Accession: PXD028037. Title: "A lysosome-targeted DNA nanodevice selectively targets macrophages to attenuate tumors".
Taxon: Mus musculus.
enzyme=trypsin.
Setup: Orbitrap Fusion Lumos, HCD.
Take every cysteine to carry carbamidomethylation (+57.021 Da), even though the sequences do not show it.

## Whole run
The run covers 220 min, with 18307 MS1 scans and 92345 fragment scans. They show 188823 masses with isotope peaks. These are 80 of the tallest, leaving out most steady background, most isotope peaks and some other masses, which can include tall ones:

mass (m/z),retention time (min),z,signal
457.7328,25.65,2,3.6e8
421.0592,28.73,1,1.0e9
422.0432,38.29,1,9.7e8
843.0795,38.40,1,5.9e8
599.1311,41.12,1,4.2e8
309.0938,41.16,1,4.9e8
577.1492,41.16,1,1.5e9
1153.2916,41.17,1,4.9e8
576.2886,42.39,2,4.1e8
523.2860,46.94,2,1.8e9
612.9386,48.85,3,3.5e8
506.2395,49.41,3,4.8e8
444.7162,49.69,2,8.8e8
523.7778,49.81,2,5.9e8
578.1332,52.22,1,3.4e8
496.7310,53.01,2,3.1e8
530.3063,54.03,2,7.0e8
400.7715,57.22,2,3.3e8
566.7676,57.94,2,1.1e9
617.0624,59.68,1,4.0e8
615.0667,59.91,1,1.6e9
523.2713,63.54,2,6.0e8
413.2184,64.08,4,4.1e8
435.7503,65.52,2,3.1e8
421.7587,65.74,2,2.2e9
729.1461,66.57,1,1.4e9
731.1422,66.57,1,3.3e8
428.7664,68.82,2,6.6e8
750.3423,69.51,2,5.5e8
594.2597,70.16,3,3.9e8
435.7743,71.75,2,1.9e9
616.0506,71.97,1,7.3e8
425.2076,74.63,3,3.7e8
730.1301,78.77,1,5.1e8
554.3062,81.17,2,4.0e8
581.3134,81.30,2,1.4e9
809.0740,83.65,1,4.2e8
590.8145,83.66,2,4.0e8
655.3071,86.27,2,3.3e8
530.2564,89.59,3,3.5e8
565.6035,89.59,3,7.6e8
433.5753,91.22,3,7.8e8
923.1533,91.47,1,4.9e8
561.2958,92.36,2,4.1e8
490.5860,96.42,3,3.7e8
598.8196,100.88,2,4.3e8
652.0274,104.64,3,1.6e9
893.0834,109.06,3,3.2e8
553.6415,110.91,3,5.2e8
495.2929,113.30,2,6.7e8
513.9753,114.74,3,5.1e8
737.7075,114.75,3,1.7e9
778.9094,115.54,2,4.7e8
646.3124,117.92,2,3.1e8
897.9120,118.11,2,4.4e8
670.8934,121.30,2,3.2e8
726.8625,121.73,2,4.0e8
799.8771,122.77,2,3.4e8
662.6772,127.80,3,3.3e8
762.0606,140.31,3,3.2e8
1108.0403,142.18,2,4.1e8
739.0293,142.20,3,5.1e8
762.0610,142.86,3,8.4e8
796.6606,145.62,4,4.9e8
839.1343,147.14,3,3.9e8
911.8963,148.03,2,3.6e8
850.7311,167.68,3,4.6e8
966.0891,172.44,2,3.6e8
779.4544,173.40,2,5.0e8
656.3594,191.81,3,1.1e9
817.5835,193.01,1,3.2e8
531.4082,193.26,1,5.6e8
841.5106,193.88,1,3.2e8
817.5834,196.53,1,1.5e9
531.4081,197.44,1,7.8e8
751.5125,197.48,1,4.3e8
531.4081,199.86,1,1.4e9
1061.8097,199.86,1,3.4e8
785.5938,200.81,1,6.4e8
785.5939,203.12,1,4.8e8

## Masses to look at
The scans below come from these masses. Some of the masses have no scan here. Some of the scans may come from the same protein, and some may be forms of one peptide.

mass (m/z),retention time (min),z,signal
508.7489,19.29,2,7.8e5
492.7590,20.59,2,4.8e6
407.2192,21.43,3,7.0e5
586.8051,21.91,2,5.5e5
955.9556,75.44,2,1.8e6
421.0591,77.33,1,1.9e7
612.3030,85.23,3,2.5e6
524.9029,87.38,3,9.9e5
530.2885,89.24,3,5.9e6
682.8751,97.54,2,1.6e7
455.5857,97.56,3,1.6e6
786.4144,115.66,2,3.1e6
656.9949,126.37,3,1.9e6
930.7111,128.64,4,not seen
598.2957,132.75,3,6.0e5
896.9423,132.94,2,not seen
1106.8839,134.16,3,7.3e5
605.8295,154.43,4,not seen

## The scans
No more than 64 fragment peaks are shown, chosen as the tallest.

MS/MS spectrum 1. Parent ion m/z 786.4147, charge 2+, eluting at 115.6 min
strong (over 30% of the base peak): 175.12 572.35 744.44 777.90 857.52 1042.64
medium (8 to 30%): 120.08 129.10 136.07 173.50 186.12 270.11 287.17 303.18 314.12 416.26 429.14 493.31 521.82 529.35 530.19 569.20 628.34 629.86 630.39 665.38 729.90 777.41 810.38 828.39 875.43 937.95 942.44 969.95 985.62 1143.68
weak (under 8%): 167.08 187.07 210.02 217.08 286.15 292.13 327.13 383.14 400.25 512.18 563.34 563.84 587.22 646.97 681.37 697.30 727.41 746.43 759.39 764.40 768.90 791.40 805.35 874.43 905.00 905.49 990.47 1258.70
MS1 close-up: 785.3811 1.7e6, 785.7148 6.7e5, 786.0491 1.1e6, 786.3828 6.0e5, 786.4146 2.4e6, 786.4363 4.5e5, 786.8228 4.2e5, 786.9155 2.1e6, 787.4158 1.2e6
Leading candidate: [-17.0265]-QMADTGKLNTLLQR
P(correct): 99%
Labelled peaks:
mz,ion
857.52,y7
744.44,y6
572.35,y10^2
1042.64,y9
777.90,prec-NH3^2
175.12,y1
777.41,prec-H2O^2
630.39,y5
530.19,b5
416.26,y3
303.18,y2
828.39,b8
186.12,GK internal
429.14,b4
529.35,y4
569.20,b6-H2O
985.62,y8
493.31,y8^2
629.86,y11^2
314.12,b3
521.82,y9^2
1143.68,y10
942.44,b9
665.38,y12^2
810.38,b8-H2O
287.17,TGK internal
563.84,y10-NH3^2
217.08,DT internal
400.25,TGKL internal
697.30,b7-H2O
587.22,b6
727.41,y6-NH3
1258.70,y11
512.18,b5-H2O
286.15,y2-NH3
187.07,AD internal
563.34,y10-H2O^2

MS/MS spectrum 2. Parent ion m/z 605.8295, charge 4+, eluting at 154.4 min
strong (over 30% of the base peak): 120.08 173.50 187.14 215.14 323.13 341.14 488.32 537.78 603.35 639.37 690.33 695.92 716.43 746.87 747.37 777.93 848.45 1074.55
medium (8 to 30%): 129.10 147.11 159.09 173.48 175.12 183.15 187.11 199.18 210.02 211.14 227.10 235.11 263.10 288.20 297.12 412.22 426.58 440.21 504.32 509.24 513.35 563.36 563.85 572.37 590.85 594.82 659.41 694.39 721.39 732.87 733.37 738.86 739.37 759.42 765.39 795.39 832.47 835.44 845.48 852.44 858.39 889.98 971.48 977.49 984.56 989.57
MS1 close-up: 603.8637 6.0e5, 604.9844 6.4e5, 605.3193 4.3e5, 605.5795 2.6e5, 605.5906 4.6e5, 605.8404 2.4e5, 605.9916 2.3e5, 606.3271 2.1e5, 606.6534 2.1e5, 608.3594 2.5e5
Leading candidate: AEQEHLKIEEGDLPLIDSLIR selected as M+2
P(correct): 90%
Labelled peaks:
mz,ion
603.35,y5
747.37,b13^2 iso1
716.43,y6
746.87,b13^2
488.32,y4
690.33,b12^2
795.39,b14^2
175.12,y1
288.20,y2

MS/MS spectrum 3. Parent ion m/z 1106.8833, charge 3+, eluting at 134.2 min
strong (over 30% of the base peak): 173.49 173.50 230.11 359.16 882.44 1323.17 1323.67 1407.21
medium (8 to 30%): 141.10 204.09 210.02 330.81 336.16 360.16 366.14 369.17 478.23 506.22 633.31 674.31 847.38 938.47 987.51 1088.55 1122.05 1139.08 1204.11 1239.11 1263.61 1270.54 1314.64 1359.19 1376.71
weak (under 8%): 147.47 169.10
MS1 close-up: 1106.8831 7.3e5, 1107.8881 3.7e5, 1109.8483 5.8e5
Leading candidate: TQEFPAPAAETGAETSVALALGTDTQKTEEVR
P(correct): 90%
Labelled peaks:
mz,ion
359.16,b3
1323.67,y26^2 iso1
230.11,b2
1407.21,y28^2
1323.17,y26^2
506.22,b4
478.23,a4
1263.61,y11
1139.08,y22^2
674.31,b6
1088.55,y21^2
1314.64,y26-NH3^2
1376.71,y12
1239.11,y24^2
633.31,y5
369.17,PAAE internal
141.10,PA-CO internal
169.10,PA internal

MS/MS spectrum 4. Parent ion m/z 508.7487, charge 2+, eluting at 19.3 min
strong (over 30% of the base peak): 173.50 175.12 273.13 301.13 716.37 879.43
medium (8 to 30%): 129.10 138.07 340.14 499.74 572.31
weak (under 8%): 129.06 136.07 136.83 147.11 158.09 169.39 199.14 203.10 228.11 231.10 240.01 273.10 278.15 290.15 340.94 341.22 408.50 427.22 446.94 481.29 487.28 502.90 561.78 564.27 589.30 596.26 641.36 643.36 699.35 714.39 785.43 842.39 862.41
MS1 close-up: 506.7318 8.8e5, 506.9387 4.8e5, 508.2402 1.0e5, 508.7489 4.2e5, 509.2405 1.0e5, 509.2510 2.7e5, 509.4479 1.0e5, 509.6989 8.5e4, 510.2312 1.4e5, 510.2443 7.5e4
Leading candidate: HYGQQIDR
P(correct): 95%
Labelled peaks:
mz,ion
716.37,y6
879.43,y7
273.13,a2
301.13,b2
175.12,y1
499.74,prec-H2O^2
340.14,b3-H2O
862.41,y7-NH3
699.35,y6-NH3
136.07,immonium Y
842.39,b7
596.26,b5-H2O
158.09,y1-NH3
290.15,y2

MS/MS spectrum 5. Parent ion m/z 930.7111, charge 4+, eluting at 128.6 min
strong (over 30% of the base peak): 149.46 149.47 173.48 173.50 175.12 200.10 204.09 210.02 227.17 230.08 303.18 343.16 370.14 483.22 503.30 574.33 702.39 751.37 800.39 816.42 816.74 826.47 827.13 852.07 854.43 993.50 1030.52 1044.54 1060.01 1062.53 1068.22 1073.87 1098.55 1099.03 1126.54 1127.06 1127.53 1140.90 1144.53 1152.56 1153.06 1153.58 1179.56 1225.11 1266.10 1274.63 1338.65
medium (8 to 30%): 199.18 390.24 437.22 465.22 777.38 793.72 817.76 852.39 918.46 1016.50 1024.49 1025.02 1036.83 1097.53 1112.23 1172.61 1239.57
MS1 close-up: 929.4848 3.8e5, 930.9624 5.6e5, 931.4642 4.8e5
Leading candidate: EGNSILESLREPLAESAAHSVNQDQLDNQATVQR
P(correct): 90%
Labelled peaks:
mz,ion
574.33,y5
1153.06,b22^2
816.42,y7
1073.87,y29^3
503.30,y4
303.18,y2
854.43,b16-H2O^2
343.16,LDN internal
1044.54,y9
1338.65,b25^2
1274.63,b24^2
483.22,b5-H2O
370.14,b4-H2O
1266.10,b24-NH3^2
702.39,y6
175.12,y1
1172.61,y10

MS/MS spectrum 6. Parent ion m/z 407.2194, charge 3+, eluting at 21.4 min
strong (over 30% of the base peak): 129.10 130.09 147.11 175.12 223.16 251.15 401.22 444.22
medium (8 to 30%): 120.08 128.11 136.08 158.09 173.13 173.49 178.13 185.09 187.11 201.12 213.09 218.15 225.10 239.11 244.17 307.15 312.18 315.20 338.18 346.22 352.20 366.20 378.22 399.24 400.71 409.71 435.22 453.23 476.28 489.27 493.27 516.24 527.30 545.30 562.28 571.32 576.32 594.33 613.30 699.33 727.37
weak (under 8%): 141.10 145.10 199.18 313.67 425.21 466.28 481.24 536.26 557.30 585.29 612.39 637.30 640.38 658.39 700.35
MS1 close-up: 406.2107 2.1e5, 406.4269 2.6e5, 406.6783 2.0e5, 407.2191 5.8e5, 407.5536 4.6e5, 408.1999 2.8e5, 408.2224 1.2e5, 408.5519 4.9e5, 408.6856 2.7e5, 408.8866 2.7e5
Leading candidate: HLLETHSSPAK
P(correct): 99%
Labelled peaks:
mz,ion
401.22,prec-H2O^3
129.10,y1-H2O
223.16,a2
251.15,b2
130.09,y1-NH3
444.22,b8-H2O^2
147.11,y1
315.20,y3
489.27,y5
400.71,b7-H2O^2
366.20,b6^2
201.12,y2-NH3
576.32,b5-H2O
346.22,b3-H2O
453.23,b8^2
727.37,y7
185.09,SP internal
218.15,y2
493.27,b4
409.71,b7^2
594.33,b5
239.11,TH internal
225.10,HS internal
313.67,y6^2
481.24,LETH internal

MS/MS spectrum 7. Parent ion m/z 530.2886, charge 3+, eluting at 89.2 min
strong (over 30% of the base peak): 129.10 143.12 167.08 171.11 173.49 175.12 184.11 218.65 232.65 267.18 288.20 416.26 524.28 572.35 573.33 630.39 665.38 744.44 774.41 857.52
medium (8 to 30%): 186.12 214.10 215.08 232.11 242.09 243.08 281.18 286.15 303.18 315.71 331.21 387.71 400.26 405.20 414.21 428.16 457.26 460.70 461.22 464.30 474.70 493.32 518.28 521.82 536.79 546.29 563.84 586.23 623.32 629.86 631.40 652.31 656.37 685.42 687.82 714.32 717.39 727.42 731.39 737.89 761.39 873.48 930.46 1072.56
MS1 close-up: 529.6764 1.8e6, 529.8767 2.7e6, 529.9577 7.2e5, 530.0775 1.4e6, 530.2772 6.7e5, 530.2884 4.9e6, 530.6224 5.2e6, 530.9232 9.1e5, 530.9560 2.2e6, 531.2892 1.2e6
Relative to scan 1, this peptide measures about 17.03 Da heavier. Shared peaks include scan 1's y5, y6, y7, y8^2, y9^2, y10^2, y11^2 and y12^2.
Leading candidate: QMADTGKLNTLLQR
P(correct): 99%
Labelled peaks:
mz,ion
744.44,y6
857.52,y7
416.26,y3
524.28,prec-H2O^3
665.38,y12^2
630.39,y5
572.35,y10^2
175.12,y1
521.82,y9^2
629.86,y11^2
186.12,GK internal
428.16,b4-H2O
303.18,y2
586.23,b6-H2O
232.11,a2
656.37,y12-H2O^2
414.21,b8-H2O^2
242.09,b2-H2O
243.08,b2-NH3
714.32,b7-H2O
493.32,y8^2
286.15,y2-NH3

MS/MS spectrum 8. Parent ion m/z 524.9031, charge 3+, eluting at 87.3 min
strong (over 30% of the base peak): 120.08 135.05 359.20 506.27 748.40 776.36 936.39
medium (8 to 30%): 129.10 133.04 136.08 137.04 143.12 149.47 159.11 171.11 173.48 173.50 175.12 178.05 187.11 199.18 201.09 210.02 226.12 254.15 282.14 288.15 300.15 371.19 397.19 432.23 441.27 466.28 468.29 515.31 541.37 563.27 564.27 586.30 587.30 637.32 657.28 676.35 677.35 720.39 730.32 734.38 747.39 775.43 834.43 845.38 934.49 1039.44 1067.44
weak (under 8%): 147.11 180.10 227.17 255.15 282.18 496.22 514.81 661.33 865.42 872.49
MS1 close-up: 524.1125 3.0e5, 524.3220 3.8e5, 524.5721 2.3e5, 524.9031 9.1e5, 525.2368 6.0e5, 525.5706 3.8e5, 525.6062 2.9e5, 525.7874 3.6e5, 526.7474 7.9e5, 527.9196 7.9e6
Leading candidate: LFREDDCMFPSR
P(correct): 99%
Labelled peaks:
mz,ion
359.20,y3
506.27,y4
120.08,immonium F
936.39,b7
776.36,b6
637.32,y5
175.12,y1
1067.44,b8
730.32,y11^2
1039.44,a8
133.04,immonium C(cam)
661.33,b5
180.10,y3^2

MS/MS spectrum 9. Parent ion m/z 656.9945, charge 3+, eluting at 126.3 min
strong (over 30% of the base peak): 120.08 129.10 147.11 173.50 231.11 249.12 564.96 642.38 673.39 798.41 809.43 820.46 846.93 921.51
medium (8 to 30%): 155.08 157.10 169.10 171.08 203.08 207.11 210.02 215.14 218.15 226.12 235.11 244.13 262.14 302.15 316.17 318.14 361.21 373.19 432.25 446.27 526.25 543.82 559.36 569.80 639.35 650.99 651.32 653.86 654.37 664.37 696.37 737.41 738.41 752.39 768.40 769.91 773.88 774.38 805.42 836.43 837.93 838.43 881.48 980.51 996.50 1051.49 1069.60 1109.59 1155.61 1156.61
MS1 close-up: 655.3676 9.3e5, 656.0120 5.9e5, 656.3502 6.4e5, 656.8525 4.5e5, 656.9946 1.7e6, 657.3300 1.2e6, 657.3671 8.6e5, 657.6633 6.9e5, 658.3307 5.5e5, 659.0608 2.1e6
Leading candidate: EFPGFLENQKDPLAVDK and a sodium ion in place of a proton (+21.982 Da), position not fixed by the fragments
P(correct): 90%
Labelled peaks:
mz,ion
846.93,y15^2
249.12,a2
564.96,y15^3
129.10,y1-H2O
120.08,immonium F
642.38,y6
798.41,y14^2
147.11,y1
244.13,y2-H2O
838.43,y15-NH3^2
651.32,prec-NH3^3
696.37,y12^2
262.14,y2
769.91,y13^2
650.99,prec-H2O^3
302.15,FPG internal
837.93,y15-H2O^2
1109.59,y10-H2O
432.25,y4
361.21,y3

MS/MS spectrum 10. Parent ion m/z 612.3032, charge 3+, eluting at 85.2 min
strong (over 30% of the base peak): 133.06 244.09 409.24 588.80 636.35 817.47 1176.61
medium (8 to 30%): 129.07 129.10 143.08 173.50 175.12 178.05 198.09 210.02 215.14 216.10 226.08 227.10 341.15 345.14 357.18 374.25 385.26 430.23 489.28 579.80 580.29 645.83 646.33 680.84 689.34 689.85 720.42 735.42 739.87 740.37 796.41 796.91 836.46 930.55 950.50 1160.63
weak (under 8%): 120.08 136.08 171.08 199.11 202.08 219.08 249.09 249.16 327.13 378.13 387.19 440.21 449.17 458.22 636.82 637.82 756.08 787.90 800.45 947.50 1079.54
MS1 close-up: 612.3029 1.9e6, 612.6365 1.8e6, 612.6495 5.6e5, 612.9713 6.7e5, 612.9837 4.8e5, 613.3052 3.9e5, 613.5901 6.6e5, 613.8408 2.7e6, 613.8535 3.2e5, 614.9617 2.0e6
Leading candidate: QDLQTLQQDEFLNSR
P(correct): 85%
Labelled peaks:
mz,ion
244.09,b2
636.35,y5
740.37,y12^2 iso1
739.87,y12^2
796.91,y13^2 iso1
175.12,y1
796.41,y13^2
226.08,b2-H2O
216.10,a2
357.18,b3
489.28,y4
120.08,immonium F
787.90,y13-NH3^2
Apparently also in the isolation window: AASDIAM[+15.9949]TELPPTHPIR (3+, m/z 612.65): b2 143.08, b4 345.14, y3 385.26, b5 458.22, y6 720.42, y7 817.47, y8 930.55

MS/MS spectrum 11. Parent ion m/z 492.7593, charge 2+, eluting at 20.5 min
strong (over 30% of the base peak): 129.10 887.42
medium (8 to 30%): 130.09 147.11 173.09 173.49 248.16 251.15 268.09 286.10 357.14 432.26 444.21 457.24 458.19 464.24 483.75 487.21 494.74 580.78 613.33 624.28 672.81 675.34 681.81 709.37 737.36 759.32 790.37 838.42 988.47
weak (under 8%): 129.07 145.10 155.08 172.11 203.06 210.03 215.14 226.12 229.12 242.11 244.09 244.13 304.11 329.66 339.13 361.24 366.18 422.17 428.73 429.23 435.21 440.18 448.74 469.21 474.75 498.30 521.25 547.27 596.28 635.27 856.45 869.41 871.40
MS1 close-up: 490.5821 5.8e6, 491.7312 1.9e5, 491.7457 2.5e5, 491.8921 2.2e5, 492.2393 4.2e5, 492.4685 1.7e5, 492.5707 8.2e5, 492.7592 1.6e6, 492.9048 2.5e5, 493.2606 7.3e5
Leading candidate: AGDKDHLTK
P(correct): 99%
Labelled peaks:
mz,ion
129.10,y1-H2O
248.16,y2
147.11,y1
624.28,b6
457.24,y8^2
483.75,prec-H2O^2
130.09,y1-NH3
737.36,b7
613.33,y5
487.21,b5
129.07,b2
469.21,b5-H2O
498.30,y4
856.45,y7
596.28,a6
361.24,y3
366.18,DHL internal
429.23,y7^2 iso1
428.73,y7^2
244.09,b3

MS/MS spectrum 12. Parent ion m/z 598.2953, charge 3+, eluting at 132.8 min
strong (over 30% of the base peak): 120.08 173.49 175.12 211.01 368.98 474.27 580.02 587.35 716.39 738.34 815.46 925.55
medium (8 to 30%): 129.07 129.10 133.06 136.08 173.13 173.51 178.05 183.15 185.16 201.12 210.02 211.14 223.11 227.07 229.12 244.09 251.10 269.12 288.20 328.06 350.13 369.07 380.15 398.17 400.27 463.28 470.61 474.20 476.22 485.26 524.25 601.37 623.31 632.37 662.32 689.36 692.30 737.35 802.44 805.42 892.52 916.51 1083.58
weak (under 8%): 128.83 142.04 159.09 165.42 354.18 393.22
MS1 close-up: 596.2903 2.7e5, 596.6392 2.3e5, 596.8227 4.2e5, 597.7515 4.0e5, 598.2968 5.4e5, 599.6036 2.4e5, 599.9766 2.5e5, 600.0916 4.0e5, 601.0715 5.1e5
Leading candidate: DQSDFVGQTVELGELR
P(correct): 99%
Labelled peaks:
mz,ion
716.39,y6
474.27,y4
587.35,y5
120.08,immonium F
815.46,y7
175.12,y1
244.09,b2
916.51,y8
288.20,y2
227.07,b2-NH3
1083.58,y10-H2O
350.13,SDF internal

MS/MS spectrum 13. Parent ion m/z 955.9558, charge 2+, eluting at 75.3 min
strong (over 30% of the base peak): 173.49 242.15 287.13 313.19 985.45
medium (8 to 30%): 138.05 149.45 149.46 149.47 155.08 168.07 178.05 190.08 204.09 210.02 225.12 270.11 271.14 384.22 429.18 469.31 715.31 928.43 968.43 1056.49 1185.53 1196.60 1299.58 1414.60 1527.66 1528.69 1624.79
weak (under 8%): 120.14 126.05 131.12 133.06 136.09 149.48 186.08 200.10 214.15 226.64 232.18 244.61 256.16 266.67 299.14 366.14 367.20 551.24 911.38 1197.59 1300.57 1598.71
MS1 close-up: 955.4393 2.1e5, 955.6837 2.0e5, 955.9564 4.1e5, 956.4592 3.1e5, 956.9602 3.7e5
Leading candidate: LQAALDNEAGGRPAMEPGN
P(correct): 99%
Labelled peaks:
mz,ion
287.13,y3
242.15,b2
313.19,b3
985.45,y10
1056.49,y11
1414.60,y14
384.22,b4
155.08,PG internal
1624.79,b16
715.31,y7
429.18,PAME internal
1196.60,b12
190.08,y2
270.11,y3-NH3
1185.53,y12
225.12,b2-NH3
1299.58,y13
968.43,y10-NH3
271.14,QAA internal
928.43,y9
367.20,b4-NH3
1598.71,y16
200.10,QA internal
256.16,AAL internal
214.15,a2
133.06,y1

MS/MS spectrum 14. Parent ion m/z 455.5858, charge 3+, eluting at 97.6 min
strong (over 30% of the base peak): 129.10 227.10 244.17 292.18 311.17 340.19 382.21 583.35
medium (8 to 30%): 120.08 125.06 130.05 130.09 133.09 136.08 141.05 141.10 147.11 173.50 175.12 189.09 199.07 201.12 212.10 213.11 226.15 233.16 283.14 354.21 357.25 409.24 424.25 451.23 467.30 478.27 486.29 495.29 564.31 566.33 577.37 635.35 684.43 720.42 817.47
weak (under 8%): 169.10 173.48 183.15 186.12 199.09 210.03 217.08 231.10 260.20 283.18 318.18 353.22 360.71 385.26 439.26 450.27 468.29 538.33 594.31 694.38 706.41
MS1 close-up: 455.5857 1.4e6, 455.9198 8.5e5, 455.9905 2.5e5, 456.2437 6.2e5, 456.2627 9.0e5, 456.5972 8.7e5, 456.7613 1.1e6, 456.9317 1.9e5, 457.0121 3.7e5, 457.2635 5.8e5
Leading candidate: APNVLASEPEIPK
P(correct): 99%
Labelled peaks:
mz,ion
244.17,y2
583.35,y5
292.18,y5^2
382.21,b4
311.17,PNV internal
129.10,y1-H2O
340.19,PEI internal
495.29,b5
354.21,a4
147.11,y1
357.25,y3
226.15,y2-H2O
424.25,PNVL internal
467.30,a5
566.33,b6
283.14,b3
130.09,y1-NH3
635.35,b7-H2O
486.29,y4
478.27,b5-NH3
141.10,a2
694.38,y6-H2O
169.10,b2

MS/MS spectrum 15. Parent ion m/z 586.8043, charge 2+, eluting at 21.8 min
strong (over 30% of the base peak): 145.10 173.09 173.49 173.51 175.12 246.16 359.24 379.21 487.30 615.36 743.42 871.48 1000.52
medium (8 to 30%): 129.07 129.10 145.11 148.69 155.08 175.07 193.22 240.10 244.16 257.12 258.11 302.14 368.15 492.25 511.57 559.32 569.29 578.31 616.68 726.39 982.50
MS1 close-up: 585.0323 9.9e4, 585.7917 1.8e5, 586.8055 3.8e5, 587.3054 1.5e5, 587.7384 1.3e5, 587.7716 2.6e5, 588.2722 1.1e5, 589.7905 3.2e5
Leading candidate: TAEQQQQLAR
P(correct): 99%
Labelled peaks:
mz,ion
743.42,y6
173.09,b2
615.36,y5
871.48,y7
1000.52,y8
246.16,y2
145.10,a2
487.30,y4
175.12,y1
359.24,y3
240.10,EQ-H2O internal
726.39,y6-NH3
982.50,y8-H2O
258.11,EQ internal
257.12,QQ internal
302.14,b3
492.25,y8-NH3^2
155.08,b2-H2O

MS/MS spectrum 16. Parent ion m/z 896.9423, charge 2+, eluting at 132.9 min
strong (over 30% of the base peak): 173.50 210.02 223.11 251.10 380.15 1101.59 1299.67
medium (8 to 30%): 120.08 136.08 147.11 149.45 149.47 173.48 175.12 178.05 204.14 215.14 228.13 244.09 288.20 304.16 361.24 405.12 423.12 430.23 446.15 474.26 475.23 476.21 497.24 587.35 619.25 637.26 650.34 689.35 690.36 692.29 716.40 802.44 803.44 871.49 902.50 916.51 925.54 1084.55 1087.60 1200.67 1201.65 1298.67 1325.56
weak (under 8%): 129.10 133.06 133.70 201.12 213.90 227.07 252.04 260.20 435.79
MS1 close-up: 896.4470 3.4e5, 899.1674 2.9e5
Same neutral mass as scan 12, at another charge and at about the same time. The peaks in common include that scan's b2, y1, y2, y4, y5, y6 and y8.
Leading candidate: DQSDFVGQTVELGELR
P(correct): 99%
Labelled peaks:
mz,ion
1101.59,y10
916.51,y8
244.09,b2
1200.67,y11
716.40,y6
587.35,y5
120.08,immonium F
175.12,y1
1084.55,y10-NH3
474.26,y4
446.15,b4
288.20,y2
692.29,b6
227.07,b2-NH3

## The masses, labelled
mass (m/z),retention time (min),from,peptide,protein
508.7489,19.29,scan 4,HYGQQIDR,Elac2
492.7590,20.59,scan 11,AGDKDHLTK,S100a10
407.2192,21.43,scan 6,HLLETHSSPAK,Aftph
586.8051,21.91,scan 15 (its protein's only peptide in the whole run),TAEQQQQLAR,Tnfaip2 (rests on one peptide)
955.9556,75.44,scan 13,LQAALDNEAGGRPAMEPGN,Hnrnpu
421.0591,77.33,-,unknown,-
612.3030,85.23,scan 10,QDLQTLQQDEFLNSR,Aftph
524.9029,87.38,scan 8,LFREDDCMFPSR,Poglut1
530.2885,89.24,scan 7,QMADTGKLNTLLQR,Hnrnpu
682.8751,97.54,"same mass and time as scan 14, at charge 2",APNVLASEPEIPK,Ak2
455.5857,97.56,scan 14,APNVLASEPEIPK,Ak2
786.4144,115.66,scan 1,[-17.0265]-QMADTGKLNTLLQR,Hnrnpu
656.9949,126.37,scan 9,EFPGFLENQKDPLAVDK with a sodium ion in place of a proton (+21.982 Da) (unlocalised),S100a10
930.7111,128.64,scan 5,EGNSILESLREPLAESAAHSVNQDQLDNQATVQR,Mcf2l
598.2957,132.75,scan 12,DQSDFVGQTVELGELR,Gak
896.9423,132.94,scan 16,DQSDFVGQTVELGELR,Gak
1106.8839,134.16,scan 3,TQEFPAPAAETGAETSVALALGTDTQKTEEVR,Tbc1d10b
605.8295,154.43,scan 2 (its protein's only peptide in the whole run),AEQEHLKIEEGDLPLIDSLIR selected as M+2,Saal1 (rests on one peptide)

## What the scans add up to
- Scans 1, 7 and 13: 2 peptides of Heterogeneous nuclear ribonucleoprotein U (Hnrnpu, Q8VEK3). These scans cover residues 38-56 and 521-534 of its 800 residues.
- Scans 6 and 10: 2 peptides of Aftiphilin (Aftph, Q80WT5). These scans cover residues 315-329 and 673-683 of its 931 residues.
- Scans 9 and 11: 2 peptides of Protein S100-A10 (S100a10, P08207). These scans cover residues 20-28 and 38-54 of its 97 residues.